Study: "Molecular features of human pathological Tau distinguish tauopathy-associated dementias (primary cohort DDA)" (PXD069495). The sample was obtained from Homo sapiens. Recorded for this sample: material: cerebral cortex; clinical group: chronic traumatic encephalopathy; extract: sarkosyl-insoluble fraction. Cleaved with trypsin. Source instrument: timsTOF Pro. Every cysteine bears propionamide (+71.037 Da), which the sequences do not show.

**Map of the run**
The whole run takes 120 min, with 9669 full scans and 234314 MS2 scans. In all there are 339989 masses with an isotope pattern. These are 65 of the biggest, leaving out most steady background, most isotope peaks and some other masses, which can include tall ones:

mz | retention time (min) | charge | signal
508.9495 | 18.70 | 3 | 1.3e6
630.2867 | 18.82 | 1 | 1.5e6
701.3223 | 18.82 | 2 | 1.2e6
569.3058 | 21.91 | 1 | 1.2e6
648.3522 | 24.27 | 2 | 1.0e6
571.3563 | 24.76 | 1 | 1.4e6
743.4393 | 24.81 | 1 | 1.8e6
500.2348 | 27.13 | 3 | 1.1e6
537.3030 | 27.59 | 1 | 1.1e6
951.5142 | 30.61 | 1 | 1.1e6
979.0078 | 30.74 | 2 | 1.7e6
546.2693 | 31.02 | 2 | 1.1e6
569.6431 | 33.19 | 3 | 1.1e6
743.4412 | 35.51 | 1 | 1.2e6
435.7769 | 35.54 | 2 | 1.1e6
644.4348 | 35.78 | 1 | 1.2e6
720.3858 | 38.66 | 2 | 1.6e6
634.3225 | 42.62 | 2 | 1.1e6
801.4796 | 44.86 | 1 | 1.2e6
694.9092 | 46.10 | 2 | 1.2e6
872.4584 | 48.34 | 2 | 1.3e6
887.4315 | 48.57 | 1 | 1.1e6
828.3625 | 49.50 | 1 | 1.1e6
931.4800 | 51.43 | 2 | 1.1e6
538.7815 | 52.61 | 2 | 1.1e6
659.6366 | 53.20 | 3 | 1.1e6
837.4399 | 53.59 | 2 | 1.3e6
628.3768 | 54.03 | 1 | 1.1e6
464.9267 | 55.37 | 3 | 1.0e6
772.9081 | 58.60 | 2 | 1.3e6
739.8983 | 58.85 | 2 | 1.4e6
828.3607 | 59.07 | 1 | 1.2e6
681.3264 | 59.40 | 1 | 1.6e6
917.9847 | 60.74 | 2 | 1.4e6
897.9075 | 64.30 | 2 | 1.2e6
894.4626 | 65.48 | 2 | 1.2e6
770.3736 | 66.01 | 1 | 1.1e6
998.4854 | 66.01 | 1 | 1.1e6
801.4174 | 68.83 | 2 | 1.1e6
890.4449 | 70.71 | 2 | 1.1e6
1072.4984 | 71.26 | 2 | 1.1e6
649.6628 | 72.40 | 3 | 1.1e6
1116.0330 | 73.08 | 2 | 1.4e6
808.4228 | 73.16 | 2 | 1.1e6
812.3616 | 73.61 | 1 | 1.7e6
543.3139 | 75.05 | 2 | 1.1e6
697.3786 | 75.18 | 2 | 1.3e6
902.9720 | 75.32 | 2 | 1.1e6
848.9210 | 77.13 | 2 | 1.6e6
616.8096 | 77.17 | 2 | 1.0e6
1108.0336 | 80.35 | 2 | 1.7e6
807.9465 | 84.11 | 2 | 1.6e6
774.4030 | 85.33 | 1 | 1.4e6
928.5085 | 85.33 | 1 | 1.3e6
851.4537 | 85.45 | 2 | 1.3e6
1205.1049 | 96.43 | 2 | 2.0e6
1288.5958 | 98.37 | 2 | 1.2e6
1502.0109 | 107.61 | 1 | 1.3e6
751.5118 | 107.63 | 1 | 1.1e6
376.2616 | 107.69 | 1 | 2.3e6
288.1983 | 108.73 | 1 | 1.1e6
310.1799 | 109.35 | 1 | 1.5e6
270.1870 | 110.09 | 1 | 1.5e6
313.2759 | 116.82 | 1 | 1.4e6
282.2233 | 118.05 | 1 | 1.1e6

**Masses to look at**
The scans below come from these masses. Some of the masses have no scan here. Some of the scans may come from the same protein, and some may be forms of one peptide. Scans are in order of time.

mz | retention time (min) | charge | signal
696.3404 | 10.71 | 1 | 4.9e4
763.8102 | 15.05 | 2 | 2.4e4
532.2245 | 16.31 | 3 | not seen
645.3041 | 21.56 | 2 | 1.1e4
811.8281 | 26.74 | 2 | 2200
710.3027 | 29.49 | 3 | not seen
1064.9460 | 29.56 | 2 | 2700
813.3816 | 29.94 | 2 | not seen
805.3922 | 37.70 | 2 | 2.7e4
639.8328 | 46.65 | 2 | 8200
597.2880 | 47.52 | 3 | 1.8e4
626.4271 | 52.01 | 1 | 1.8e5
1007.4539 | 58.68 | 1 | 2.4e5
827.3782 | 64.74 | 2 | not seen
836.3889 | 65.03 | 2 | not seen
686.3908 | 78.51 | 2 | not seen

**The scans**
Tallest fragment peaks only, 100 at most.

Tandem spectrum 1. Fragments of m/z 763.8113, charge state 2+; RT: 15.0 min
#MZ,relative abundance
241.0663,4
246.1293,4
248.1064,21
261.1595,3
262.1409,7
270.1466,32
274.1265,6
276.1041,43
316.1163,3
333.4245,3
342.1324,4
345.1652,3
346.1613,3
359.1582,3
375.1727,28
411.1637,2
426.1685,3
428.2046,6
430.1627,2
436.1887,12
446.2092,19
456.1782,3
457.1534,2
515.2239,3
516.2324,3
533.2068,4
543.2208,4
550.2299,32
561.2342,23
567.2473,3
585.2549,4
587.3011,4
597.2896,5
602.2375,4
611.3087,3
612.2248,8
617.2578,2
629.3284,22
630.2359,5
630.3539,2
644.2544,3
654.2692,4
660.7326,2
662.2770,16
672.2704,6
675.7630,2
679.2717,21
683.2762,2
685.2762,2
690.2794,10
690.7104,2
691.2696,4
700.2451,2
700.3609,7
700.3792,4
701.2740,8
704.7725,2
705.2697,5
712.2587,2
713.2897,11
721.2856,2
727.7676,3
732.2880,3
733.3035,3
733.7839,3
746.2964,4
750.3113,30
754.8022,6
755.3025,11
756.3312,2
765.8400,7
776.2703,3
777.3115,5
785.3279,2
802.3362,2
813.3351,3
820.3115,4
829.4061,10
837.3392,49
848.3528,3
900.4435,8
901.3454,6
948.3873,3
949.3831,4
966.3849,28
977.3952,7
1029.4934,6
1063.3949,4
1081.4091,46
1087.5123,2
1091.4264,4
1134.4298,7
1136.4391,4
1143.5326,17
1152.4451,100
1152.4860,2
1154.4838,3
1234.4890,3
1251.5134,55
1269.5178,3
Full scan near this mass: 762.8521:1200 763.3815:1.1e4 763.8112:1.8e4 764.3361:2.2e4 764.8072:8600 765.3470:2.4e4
Ions assigned: 262.1409 [y2 +DK]; 436.1887 [y3 +C]; 550.2299 [y4 +N]; 679.2717 [y5 +E]; 750.3113 [y6 +A]; 837.3392 [y7 +S]; 966.3849 [y8 +E]; 1081.4091 [y9 +D]; 1152.4451 [y10 +A]; 1251.5134 [y11 +V]; 713.2897 [y12^2 +C]; 276.1041 [b2 +TC]; 375.1727 [b3 +V]; 446.2092 [b4 +A]; 561.2342 [b5 +D]; 690.2794 [b6 +E]; 777.3115 [b7 +S]; 848.3528 [b8 +A]; 977.3952 [b9 +E]; 1091.4264 [b10 +N]; 533.2068 [y4-17]; 732.2880 [y6-18]; 820.3115 [y7-17]; 948.3873 [y8-18]; 1063.3949 [y9-18]; 1134.4298 [y10-18]; 1234.4890 [y11-17]; 617.2578 [y11-18^2]; 704.7725 [y12-17^2]; 428.2046 [b4-18]; 543.2208 [b5-18]; 672.2704 [b6-18]; 248.1064 [a2]; 754.8022 [prec-18^2]; 755.3025 [prec-17^2]; 316.1163 [internal-ADE]
Proposed peptides:
1. TCVADESAENCDK 99%
Protein: Albumin (ALB, P02768)

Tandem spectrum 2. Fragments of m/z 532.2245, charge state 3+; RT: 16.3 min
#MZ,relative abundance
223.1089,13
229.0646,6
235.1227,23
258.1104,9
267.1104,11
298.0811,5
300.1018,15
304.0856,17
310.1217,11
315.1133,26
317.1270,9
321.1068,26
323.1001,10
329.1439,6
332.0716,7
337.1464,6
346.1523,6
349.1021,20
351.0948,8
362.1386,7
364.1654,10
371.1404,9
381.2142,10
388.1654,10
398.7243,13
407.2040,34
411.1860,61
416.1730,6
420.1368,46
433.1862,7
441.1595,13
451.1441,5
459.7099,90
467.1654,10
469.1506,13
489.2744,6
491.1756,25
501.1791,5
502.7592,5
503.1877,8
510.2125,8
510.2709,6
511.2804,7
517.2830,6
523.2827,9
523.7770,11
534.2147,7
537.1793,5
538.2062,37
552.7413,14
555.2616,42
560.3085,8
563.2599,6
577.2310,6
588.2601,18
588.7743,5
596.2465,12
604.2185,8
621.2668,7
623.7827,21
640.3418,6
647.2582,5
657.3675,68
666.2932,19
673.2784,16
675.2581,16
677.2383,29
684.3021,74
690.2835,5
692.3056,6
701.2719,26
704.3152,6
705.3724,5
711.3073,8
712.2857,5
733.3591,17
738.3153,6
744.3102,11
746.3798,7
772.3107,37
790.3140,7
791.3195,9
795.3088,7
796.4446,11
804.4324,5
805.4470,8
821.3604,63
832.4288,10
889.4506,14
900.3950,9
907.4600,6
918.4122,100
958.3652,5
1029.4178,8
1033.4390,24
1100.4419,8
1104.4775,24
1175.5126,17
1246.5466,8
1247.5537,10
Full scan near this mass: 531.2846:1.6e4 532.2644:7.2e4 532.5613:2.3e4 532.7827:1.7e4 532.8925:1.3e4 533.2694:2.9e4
Ions assigned: 381.2142 [y3 +YAK]; 555.2616 [y4 +C]; 684.3021 [y5 +E]; 821.3604 [y6 +H]; 411.1860 [y6^2]; 918.4122 [y7 +P]; 459.7099 [y7^2]; 1033.4390 [y8 +D]; 1104.4775 [y9 +A]; 552.7413 [y9^2]; 1175.5126 [y10 +A]; 588.2601 [y10^2]; 1246.5466 [y11 +A]; 623.7827 [y11^2]; 349.1021 [b2 +CC]; 420.1368 [b3 +A]; 491.1756 [b4 +A]; 677.2383 [b6 +AD]; 666.2932 [y5-18]; 900.3950 [y7-18]; 321.1068 [a2]; 258.1104 [internal-AAD]; 267.1104 [internal-HE]; 317.1270 [internal-CAA]; 329.1439 [internal-AAAD]; 388.1654 [internal-CAAA]; 538.2062 [internal-PHEC]; 604.2185 [internal-HECY]; 701.2719 [internal-PHECY]; 772.3107 [internal-PHECYA]; 1247.5537 [y11+i]
Proposed peptides:
1. CCAAADPHECYAK 99%
Protein: Albumin (ALB, P02768)

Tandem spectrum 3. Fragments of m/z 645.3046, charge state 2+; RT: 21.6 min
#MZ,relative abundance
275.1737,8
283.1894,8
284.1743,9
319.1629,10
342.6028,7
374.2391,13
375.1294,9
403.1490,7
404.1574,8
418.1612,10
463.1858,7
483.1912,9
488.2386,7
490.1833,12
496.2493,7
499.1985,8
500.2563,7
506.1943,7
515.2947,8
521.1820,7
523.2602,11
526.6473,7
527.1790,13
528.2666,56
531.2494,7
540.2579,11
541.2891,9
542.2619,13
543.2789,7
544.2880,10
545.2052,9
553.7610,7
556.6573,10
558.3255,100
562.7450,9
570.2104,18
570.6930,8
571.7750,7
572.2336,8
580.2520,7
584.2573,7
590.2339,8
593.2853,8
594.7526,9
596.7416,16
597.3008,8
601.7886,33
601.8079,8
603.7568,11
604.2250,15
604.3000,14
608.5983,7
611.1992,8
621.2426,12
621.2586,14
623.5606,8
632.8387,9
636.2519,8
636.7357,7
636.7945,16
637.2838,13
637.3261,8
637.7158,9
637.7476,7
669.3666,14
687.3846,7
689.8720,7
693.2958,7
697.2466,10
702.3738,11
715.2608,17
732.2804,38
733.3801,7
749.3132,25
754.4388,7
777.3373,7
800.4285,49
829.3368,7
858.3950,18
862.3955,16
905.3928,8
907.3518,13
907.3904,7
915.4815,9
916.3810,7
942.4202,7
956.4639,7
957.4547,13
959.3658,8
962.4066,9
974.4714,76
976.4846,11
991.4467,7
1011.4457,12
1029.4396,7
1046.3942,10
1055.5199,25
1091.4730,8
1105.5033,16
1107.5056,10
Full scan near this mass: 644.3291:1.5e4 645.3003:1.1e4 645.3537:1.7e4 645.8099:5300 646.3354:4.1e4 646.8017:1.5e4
Ions assigned: 374.2391 [y3 +INK]; 558.3255 [y5 +PS]; 800.4285 [y7 +NQ]; 974.4714 [y8 +C]; 1105.5033 [y9 +M]; 601.7886 [y10^2 +P]; 490.1833 [b4]; 604.2250 [b5 +N]; 732.2804 [b6 +Q]; 829.3368 [b7 +P]; 916.3810 [b8 +S]; 1029.4396 [b9 +I]; 541.2891 [y5-17]; 669.3666 [y6-17]; 956.4639 [y8-18]; 957.4547 [y8-17]; 715.2608 [b6-17]; 1011.4457 [b9-18]; 636.7945 [prec-17^2]; 403.1490 [internal-PMC]
Proposed peptides:
1. SPMCNQPSINK 99%
Protein: 3',5'-cyclic-AMP phosphodiesterase 4D (PDE4D, Q08499)

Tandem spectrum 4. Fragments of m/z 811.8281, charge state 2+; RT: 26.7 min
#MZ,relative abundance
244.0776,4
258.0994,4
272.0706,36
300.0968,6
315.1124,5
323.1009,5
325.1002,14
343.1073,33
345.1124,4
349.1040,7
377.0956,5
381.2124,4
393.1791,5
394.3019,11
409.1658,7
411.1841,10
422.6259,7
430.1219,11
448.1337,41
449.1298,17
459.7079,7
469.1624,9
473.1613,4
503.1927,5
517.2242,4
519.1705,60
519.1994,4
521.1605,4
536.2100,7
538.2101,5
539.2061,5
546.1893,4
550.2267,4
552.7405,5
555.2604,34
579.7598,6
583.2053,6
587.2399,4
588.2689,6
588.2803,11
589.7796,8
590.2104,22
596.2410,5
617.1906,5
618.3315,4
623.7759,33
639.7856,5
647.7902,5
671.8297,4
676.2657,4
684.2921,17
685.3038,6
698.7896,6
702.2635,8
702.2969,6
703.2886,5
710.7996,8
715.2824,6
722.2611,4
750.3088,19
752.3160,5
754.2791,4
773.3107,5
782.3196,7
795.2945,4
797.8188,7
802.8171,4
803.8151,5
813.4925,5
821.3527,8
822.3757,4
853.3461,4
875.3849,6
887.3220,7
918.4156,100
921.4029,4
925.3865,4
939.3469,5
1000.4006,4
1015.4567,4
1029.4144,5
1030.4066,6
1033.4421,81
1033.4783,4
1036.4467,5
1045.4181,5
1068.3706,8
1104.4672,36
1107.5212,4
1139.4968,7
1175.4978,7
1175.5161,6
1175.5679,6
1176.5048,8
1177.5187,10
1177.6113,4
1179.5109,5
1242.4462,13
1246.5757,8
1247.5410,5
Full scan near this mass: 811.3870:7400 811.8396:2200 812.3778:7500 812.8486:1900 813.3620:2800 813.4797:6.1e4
Against scan 2, the neutral mass is about 27.99 Da heavier. Shared peaks include that scan's y7, y7^2, y8, y9, y9^2, y10, y10^2 and y11^2. Shifted by that mass: that scan's b2 to 377.0956, b3 to 448.1337, b4 to 519.1705.
Ions assigned: 381.2124 [y3 +YAK]; 555.2604 [y4 +C]; 684.2921 [y5 +E]; 821.3527 [y6 +H]; 411.1841 [y6^2]; 918.4156 [y7 +P]; 459.7079 [y7^2]; 1033.4421 [y8 +D]; 517.2242 [y8^2]; 1104.4672 [y9 +A]; 552.7405 [y9^2]; 1175.5161 [y10 +A]; 588.2689 [y10^2]; 1246.5757 [y11 +A]; 623.7759 [y11^2]; 710.7996 [y12^2 +C]; 377.0956 [b2 +(fo)-CC]; 448.1337 [b3 +A]; 519.1705 [b4 +A]; 590.2104 [b5 +A]; 939.3469 [b8 +DPH]; 1068.3706 [b9 +E]; 1242.4462 [b10 +C]; 702.2969 [y12-17^2]; 430.1219 [b3-18]; 349.1040 [a2]; 802.8171 [prec-18^2]; 538.2101 [internal-PHEC]
Proposed peptides:
1. (fo)-CCAAADPHECYAK 90%
Protein: Albumin (ALB, P02768)

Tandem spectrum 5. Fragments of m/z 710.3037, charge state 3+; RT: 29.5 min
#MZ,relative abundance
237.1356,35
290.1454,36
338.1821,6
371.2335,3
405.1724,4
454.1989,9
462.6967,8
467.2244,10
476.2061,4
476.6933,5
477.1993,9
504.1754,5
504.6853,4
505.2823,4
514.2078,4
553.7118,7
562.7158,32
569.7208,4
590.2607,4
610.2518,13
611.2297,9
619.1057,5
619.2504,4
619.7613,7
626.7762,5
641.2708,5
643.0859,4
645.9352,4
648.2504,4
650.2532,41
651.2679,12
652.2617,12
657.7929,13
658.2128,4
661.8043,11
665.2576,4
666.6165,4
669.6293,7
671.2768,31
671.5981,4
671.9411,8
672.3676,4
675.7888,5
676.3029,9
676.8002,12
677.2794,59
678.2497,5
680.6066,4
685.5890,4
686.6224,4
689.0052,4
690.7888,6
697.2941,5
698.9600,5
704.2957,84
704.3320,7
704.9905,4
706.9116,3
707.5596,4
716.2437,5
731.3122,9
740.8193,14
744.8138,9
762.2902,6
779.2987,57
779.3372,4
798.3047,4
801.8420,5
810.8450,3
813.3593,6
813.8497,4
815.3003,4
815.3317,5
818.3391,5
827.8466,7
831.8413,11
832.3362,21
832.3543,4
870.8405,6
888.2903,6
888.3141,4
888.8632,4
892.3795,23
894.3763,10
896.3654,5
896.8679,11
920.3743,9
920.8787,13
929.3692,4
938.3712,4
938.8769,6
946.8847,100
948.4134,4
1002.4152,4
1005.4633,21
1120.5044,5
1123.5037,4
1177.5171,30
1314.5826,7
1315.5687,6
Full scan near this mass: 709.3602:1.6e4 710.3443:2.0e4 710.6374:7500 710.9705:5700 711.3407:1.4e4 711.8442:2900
Ions assigned: 290.1454 [y2 +DR]; 405.1724 [y3 +D]; 476.2061 [y4 +A]; 650.2532 [y5 +C]; 779.2987 [y6 +E]; 892.3795 [y7 +L]; 1005.4633 [y8 +L]; 1120.5044 [y9 +D]; 1177.5171 [y10 +G]; 1314.5826 [y11 +H]; 657.7929 [y11^2]; 744.8138 [y12^2 +C]; 831.8413 [y13^2 +C]; 896.3654 [y14^2 +E]; 946.8847 [y15^2 +T]; 677.2794 [y16^3 +H]; 237.1356 [b2 +VH]; 338.1821 [b3 +T]; 467.2244 [b4 +E]; 641.2708 [b5 +C]; 815.3317 [b6 +C]; 476.6933 [b7^2 +H]; 562.7158 [b9^2 +GD]; 619.2504 [b10^2 +L]; 675.7888 [b11^2 +L]; 920.3743 [b15^2]; 938.3712 [y15-17^2]; 553.7118 [b9-18^2]; 610.2518 [b10-18^2]; 731.3122 [b12-18^2]; 818.3391 [b13-18^2]; 704.2957 [prec-18^3]; 832.3362 [y13^2+i]; 896.8679 [y14^2+i]; 920.8787 [b15^2+i]; 938.8769 [y15-17^2+i]
Proposed peptides:
1. VHTECCHGDLLECADDR 99%
Protein: Albumin (ALB, P02768)

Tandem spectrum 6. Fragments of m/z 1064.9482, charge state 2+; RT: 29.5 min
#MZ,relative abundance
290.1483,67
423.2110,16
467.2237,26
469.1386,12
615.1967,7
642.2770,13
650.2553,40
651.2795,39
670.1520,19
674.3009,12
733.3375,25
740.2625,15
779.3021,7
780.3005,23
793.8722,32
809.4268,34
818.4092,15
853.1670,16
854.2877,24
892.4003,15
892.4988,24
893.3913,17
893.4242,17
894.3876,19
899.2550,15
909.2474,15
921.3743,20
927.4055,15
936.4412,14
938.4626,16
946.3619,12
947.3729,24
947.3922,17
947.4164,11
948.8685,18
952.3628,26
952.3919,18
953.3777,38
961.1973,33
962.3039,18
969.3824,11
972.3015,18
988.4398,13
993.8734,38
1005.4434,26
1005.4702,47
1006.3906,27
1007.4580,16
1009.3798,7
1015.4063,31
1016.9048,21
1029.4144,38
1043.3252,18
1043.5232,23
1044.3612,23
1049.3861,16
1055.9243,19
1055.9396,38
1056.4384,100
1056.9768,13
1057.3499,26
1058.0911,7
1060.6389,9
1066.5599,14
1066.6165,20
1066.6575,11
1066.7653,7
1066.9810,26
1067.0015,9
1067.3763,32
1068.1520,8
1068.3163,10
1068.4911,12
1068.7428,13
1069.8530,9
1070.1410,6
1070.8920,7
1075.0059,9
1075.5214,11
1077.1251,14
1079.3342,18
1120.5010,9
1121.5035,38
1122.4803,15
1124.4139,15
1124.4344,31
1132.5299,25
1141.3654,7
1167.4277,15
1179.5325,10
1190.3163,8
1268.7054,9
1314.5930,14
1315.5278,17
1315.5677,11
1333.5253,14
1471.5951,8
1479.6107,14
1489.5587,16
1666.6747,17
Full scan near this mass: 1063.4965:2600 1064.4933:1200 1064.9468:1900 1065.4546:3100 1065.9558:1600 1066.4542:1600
Same neutral mass as scan 5, in a different charge state and at about the same time. Recurring here: scan 5's b4, y2, y5, y6, y7, y8, y9 and y11.
Ions assigned: 290.1483 [y2 +DR]; 650.2553 [y5 +CAD]; 779.3021 [y6 +E]; 892.4003 [y7 +L]; 1005.4702 [y8 +L]; 1120.5010 [y9 +D]; 1314.5930 [y11 +HG]; 1015.4063 [y16^2]; 467.2237 [b4]; 952.3628 [b7 +CCH]; 1009.3798 [b8 +G]; 1124.4344 [b9 +D]; 1479.6107 [b12 +LLE]; 988.4398 [y8-17]; 1471.5951 [y12-17]; 1006.3906 [y16-18^2]; 1055.9396 [prec-18^2]; 1056.4384 [prec-17^2]
Proposed peptides:
1. VHTECCHGDLLECADDR 99%
Protein: Albumin (ALB, P02768)

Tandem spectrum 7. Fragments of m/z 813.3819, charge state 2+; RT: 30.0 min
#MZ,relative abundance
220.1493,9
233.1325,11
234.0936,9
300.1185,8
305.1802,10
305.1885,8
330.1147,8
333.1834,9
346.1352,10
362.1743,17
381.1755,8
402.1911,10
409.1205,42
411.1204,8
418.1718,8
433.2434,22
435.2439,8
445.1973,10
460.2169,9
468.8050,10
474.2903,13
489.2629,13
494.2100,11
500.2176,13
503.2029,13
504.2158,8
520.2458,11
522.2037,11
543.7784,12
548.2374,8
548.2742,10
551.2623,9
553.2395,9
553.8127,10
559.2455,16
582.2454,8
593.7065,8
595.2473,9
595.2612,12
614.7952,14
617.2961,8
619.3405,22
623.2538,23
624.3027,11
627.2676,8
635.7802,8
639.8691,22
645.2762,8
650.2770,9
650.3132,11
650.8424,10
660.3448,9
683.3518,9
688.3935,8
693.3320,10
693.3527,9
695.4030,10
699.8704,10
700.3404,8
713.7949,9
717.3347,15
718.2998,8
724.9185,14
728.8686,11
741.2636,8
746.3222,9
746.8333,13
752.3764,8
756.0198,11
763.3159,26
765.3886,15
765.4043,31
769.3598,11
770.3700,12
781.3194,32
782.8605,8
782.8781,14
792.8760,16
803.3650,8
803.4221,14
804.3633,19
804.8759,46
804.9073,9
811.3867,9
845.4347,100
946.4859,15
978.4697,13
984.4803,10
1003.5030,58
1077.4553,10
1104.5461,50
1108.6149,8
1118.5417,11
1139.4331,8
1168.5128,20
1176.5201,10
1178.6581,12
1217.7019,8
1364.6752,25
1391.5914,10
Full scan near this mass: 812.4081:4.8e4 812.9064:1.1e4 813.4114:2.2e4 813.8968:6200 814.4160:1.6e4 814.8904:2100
Ions assigned: 305.1802 [y3 +SAK]; 433.2434 [y4 +Q]; 619.3405 [y6 +SV]; 845.4347 [y8 +PE]; 946.4859 [y9 +T]; 1003.5030 [y10 +G]; 1104.5461 [y11 +T]; 1364.6752 [y13 +M(ox)L]; 409.1205 [b3 +SCM(ox)]; 522.2037 [b4 +L]; 623.2538 [b5 +T]; 781.3194 [b7 +GT]; 543.7784 [y11-18^2]; 763.3159 [b7-18]; 1391.5914 [b13-17]; 234.0936 [a2]; 494.2100 [a4]; 595.2612 [a5]; 804.3633 [prec-18^2]; 804.8759 [prec-17^2]; 362.1743 [internal-M(ox)LT]
Proposed peptides:
1. SCM(ox)LTGTPESVQSAK 99%
Protein: Far upstream element-binding protein 1 (FUBP1, Q96AE4)

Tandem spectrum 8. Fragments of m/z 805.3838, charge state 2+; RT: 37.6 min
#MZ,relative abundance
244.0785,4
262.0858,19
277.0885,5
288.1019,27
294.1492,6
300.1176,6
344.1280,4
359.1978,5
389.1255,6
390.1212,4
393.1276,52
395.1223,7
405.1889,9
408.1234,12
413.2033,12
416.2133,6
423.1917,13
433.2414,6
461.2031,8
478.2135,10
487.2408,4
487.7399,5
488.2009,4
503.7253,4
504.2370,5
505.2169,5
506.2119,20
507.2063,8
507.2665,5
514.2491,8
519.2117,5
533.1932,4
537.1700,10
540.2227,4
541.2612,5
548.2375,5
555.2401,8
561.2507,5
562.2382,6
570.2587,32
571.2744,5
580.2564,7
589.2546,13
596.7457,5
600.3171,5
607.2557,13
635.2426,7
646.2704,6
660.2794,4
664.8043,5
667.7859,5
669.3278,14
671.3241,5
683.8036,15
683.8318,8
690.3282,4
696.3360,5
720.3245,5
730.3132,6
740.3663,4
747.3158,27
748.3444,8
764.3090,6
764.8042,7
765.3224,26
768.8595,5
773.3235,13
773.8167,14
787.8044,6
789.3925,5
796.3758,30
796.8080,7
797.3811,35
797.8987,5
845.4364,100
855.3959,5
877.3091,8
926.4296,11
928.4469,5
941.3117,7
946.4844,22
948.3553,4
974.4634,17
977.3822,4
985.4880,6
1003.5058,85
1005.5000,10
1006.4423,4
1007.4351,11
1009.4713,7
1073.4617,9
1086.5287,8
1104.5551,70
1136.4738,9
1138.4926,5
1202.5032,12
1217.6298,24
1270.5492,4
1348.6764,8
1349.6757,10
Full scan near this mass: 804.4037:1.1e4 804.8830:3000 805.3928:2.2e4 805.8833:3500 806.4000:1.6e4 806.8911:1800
Compared with scan 7, this peptide measures about 16.00 Da lighter. Recurring here: that scan's y4, y8, y9, y10 and y11. Shifted by that mass: scan 7's b3 to 393.1276, b4 to 506.2119, b5 to 607.2557, b7 to 765.3224, y13 to 1348.6764.
Ions assigned: 433.2414 [y4]; 845.4364 [y8]; 946.4844 [y9 +T]; 1003.5058 [y10 +G]; 1104.5551 [y11 +T]; 1217.6298 [y12 +L]; 1348.6764 [y13 +M]; 262.0858 [b2 +SC]; 393.1276 [b3 +M]; 506.2119 [b4 +L]; 607.2557 [b5 +T]; 765.3224 [b7 +GT]; 416.2133 [y4-17]; 985.4880 [y10-18]; 600.3171 [y12-18^2]; 244.0785 [b2-18]; 488.2009 [b4-18]; 646.2704 [b6-18]; 747.3158 [b7-18]; 478.2135 [a4]; 796.3758 [prec-18^2]; 413.2033 [internal-PESV]; 541.2612 [internal-PESVQ]; 1349.6757 [y13+i]
Proposed peptides:
1. SCMLTGTPESVQSAK 99%
Protein: Far upstream element-binding protein 1 (FUBP1, Q96AE4)

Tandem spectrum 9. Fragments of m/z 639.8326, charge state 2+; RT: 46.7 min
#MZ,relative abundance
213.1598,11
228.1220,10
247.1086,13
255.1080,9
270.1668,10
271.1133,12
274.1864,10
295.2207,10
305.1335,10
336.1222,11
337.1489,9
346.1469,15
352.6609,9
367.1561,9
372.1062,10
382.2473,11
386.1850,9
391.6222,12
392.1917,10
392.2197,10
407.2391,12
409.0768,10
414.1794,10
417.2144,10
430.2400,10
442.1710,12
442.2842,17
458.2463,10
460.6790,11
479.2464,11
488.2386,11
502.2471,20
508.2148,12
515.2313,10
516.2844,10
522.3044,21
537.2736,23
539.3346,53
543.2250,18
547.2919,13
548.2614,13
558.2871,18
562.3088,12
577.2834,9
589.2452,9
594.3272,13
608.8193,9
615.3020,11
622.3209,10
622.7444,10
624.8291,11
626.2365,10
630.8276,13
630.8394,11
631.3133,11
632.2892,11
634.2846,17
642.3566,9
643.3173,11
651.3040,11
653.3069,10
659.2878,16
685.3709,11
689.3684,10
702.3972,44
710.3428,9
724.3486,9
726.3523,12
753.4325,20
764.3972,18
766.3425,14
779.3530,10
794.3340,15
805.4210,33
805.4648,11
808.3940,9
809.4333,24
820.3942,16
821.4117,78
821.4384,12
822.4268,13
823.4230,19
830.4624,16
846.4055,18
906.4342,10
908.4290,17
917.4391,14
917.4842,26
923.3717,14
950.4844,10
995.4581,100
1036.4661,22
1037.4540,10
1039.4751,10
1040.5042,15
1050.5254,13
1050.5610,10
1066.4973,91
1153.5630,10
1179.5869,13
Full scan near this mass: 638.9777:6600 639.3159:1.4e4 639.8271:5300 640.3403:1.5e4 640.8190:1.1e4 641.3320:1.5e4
Ions assigned: 537.2736 [y4]; 651.3040 [y5 +N]; 764.3972 [y6 +L]; 821.4117 [y7 +G]; 995.4581 [y8 +C]; 1066.4973 [y9 +A]; 1179.5869 [y10 +L]; 213.1598 [b2 +VL]; 458.2463 [b4 +AC]; 634.2846 [y5-17]; 630.8276 [prec-18^2]; 631.3133 [prec-17^2]
Proposed peptides:
1. VLACGLNEFNK 99%
Protein: Serine/threonine-protein kinase Nek9 (NEK9, Q8TD19)

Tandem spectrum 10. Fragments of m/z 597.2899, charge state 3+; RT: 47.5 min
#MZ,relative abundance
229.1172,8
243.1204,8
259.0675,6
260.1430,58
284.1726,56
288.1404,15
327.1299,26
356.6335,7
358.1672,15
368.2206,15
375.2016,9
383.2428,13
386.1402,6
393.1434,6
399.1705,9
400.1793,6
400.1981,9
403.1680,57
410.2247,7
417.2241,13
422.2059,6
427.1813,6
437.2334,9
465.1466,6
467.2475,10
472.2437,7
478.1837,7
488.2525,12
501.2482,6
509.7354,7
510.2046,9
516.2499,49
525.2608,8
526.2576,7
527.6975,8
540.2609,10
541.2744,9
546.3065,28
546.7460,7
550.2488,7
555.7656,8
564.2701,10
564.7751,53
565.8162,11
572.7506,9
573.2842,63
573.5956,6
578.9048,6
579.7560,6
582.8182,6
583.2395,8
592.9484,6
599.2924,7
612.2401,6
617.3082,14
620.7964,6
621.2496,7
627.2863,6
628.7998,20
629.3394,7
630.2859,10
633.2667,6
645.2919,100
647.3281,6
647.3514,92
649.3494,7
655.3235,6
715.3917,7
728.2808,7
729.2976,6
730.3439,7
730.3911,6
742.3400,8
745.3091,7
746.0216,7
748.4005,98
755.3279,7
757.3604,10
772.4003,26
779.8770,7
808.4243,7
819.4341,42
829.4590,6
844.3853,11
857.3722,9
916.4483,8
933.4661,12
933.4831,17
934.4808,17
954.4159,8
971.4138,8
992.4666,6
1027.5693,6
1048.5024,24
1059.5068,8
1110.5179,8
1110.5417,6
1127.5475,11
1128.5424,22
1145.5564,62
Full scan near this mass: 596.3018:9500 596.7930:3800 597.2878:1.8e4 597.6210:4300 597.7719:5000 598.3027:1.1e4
Ions assigned: 284.1726 [y2 +HK]; 383.2428 [y3 +V]; 546.3065 [y4 +Y]; 647.3514 [y5 +T]; 748.4005 [y6 +T]; 819.4341 [y7 +A]; 410.2247 [y7^2]; 933.4831 [y8 +N]; 467.2475 [y8^2]; 1048.5024 [y9 +D]; 1145.5564 [y10 +P]; 573.2842 [y10^2]; 288.1404 [b2 +CI]; 403.1680 [b3 +D]; 516.2499 [b4 +L]; 645.2919 [b5 +E]; 742.3400 [b6 +P]; 857.3722 [b7 +D]; 971.4138 [b8 +N]; 629.3394 [y5-18]; 730.3911 [y6-18]; 916.4483 [y8-17]; 1127.5475 [y10-18]; 1128.5424 [y10-17]; 564.2701 [y10-18^2]; 564.7751 [y10-17^2]; 628.7998 [y11-18^2]; 627.2863 [b5-18]; 260.1430 [a2]; 488.2525 [a4]; 229.1172 [internal-ID]; 327.1299 [internal-PDN]; 400.1981 [internal-YVH]; 501.2482 [internal-TYVH]; 934.4808 [y8+i]
Proposed peptides:
1. CIDLEPDNATTYVHK 99%
Protein: Mitochondrial import receptor subunit TOM70 (TOMM70, O94826)

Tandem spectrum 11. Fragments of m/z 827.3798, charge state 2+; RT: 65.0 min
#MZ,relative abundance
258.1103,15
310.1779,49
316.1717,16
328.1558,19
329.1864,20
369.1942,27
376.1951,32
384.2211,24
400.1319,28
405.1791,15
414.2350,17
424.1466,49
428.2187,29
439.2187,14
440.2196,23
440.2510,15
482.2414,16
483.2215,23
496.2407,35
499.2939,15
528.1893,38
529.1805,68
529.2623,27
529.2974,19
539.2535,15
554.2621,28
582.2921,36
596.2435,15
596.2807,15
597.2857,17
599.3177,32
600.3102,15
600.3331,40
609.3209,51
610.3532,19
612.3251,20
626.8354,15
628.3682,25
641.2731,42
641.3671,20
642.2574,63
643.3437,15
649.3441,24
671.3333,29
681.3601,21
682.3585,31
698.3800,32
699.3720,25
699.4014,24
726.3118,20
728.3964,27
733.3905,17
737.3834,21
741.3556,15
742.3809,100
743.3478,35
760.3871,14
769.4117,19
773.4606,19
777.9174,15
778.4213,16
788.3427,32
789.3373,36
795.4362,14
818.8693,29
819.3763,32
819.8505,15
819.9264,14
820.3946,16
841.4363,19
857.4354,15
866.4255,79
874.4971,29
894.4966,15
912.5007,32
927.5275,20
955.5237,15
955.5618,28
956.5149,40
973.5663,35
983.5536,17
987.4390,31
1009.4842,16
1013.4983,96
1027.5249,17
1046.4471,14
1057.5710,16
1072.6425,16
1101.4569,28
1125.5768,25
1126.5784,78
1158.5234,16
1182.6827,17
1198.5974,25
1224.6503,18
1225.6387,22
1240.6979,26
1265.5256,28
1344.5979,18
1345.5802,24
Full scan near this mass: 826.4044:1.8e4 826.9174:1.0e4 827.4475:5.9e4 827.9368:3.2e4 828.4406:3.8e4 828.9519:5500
Ions assigned: 310.1779 [y2 +YK]; 439.2187 [y3 +E]; 496.2407 [y4 +G]; 609.3209 [y5 +L]; 737.3834 [y6 +Q]; 369.1942 [y6^2]; 866.4255 [y7 +E]; 1013.4983 [y8 +F]; 1126.5784 [y9 +L]; 528.1893 [b4]; 641.2731 [b5 +L]; 788.3427 [b6 +F]; 1158.5234 [b9 +EQL]; 1344.5979 [b11 +GE]; 400.1319 [b3-17]; 818.8693 [prec-17^2]; 405.1791 [internal-FEQ]; 819.3763 [prec-17^2+i]
Proposed peptides:
1. QNCE(-h2o)LFEQLGEYK 90%
Protein: Albumin (ALB, P02768)

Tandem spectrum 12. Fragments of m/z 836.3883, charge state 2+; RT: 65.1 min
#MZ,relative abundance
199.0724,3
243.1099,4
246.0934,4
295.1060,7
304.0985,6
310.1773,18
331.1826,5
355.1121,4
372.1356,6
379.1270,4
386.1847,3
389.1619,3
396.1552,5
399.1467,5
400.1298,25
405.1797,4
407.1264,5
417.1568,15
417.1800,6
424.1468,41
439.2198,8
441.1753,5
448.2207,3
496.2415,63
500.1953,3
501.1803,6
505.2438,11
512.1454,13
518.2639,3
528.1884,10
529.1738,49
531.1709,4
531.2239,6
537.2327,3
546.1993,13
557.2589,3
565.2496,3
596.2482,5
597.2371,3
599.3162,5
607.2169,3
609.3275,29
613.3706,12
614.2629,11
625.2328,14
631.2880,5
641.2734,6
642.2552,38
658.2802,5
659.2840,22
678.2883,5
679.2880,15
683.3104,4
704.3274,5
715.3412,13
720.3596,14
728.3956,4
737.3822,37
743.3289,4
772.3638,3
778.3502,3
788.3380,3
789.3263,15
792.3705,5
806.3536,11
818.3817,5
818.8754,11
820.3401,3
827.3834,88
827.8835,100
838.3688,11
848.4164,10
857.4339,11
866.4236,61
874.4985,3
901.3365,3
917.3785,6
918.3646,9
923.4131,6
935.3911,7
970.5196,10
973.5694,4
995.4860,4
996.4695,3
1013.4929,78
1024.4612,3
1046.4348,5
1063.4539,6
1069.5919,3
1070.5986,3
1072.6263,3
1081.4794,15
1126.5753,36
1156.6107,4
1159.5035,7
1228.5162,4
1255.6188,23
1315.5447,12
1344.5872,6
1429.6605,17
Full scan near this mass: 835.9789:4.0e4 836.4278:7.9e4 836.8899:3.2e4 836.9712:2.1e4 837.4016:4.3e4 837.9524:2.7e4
Relative to scan 11, the neutral mass is about 18.02 Da heavier. Recurring here: scan 11's y2, y3, y4, y5, y6, y7, y8 and y9. Shifted by that mass: that scan's b4 to 546.1993, b5 to 659.2840, b6 to 806.3536.
Ions assigned: 310.1773 [y2 +YK]; 439.2198 [y3 +E]; 496.2415 [y4 +G]; 609.3275 [y5 +L]; 737.3822 [y6 +Q]; 866.4236 [y7 +E]; 1013.4929 [y8 +F]; 1126.5753 [y9 +L]; 1255.6188 [y10 +E]; 1429.6605 [y11 +C]; 715.3412 [y11^2]; 772.3638 [y12^2 +N]; 243.1099 [b2 +QN]; 417.1568 [b3 +C]; 546.1993 [b4 +E]; 659.2840 [b5 +L]; 806.3536 [b6 +F]; 935.3911 [b7 +E]; 1063.4539 [b8 +Q]; 720.3596 [y6-17]; 848.4164 [y7-18]; 995.4860 [y8-18]; 996.4695 [y8-17]; 399.1467 [b3-18]; 400.1298 [b3-17]; 528.1884 [b4-18]; 529.1738 [b4-17]; 641.2734 [b5-18]; 642.2552 [b5-17]; 788.3380 [b6-18]; 789.3263 [b6-17]; 917.3785 [b7-18]; 918.3646 [b7-17]; 1046.4348 [b8-17]; 1159.5035 [b9-17]; 1344.5872 [b11-18]; 389.1619 [a3]; 631.2880 [a5]; 827.3834 [prec-18^2]; 827.8835 [prec-17^2]; 304.0985 [internal-CE]; 405.1797 [internal-FEQ]; 417.1800 [internal-CEL]; 518.2639 [internal-LFEQ]; 531.2239 [internal-NCEL]
Proposed peptides:
1. QNCELFEQLGEYK 99%
Protein: Albumin (ALB, P02768)
Another precursor seems to contribute: GMGLSM(ox)GTMICGWDK, charge 2, m/z 837.36; its peaks: 246.0934 [b3]; 448.2207 [y3]; 505.2438 [y4]; 679.2880 [y5]; 792.3705 [y6]; 923.4131 [y7]; 1024.4612 [y8]; 1081.4794 [y9]; 1228.5162 [y10]; 1315.5447 [y11]

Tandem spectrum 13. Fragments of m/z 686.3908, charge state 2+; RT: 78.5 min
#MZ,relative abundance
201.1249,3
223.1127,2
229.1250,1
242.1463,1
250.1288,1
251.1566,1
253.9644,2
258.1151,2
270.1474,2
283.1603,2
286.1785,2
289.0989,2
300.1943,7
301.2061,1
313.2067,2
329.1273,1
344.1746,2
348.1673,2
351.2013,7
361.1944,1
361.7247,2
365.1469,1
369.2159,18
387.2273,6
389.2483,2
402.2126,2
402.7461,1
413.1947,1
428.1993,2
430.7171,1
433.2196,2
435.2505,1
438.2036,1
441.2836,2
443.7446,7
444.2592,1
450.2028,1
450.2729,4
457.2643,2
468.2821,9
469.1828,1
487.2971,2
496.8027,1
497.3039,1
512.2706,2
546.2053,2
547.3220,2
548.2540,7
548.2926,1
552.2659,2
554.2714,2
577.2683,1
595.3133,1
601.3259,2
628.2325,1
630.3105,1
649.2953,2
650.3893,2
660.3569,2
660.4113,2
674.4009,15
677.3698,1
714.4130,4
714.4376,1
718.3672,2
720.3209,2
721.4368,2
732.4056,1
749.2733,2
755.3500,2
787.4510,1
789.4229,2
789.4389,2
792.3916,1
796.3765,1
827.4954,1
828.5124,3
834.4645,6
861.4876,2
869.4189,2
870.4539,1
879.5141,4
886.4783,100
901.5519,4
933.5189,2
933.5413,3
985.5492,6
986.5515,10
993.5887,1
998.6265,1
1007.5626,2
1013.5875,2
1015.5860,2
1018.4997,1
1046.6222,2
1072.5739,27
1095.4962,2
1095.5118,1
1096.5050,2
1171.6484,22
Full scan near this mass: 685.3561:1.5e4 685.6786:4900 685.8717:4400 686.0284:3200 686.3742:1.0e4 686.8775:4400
Ions assigned: 361.1944 [y2 +WR]; 674.4009 [y5 +SLL]; 789.4229 [y6 +D]; 886.4783 [y7 +P]; 443.7446 [y7^2]; 985.5492 [y8 +V]; 1072.5739 [y9 +S]; 1171.6484 [y10 +V]; 201.1249 [b2 +TV]; 300.1943 [b3 +V]; 387.2273 [b4 +S]; 344.1746 [y2-17]; 457.2643 [y3-17]; 369.2159 [b4-18]; 468.2821 [b5-18]; 677.3698 [prec-18^2]; 286.1785 [internal-VVS]
Proposed peptides:
1. TVVSVPDSLLWR 99%
Protein: BTB/POZ domain-containing protein KCTD12 (KCTD12, Q96CX2)

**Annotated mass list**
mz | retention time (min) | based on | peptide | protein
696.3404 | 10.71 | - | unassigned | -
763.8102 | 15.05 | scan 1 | TCVADESAENCDK | ALB
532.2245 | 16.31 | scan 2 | CCAAADPHECYAK | ALB
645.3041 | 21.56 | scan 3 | SPMCNQPSINK | PDE4D
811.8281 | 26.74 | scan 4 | (fo)-CCAAADPHECYAK | ALB
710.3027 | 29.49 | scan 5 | VHTECCHGDLLECADDR | ALB
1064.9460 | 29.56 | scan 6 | VHTECCHGDLLECADDR | ALB
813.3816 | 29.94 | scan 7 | SCM(ox)LTGTPESVQSAK | FUBP1
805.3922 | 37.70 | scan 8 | SCMLTGTPESVQSAK | FUBP1
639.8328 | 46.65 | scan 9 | VLACGLNEFNK | NEK9
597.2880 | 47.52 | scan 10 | CIDLEPDNATTYVHK | TOMM70
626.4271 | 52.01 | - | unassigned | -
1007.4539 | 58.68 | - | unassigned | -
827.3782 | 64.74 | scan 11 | QNCE(-h2o)LFEQLGEYK | ALB
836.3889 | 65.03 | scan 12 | QNCELFEQLGEYK | ALB
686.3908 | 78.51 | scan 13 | TVVSVPDSLLWR | KCTD12

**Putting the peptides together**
- Scans 1, 2, 4, 5, 6, 11 and 12: 4 peptides of Albumin (ALB, P02768). These scans cover residues 76-88, 265-281, 384-396 and 414-426 of its 609 residues.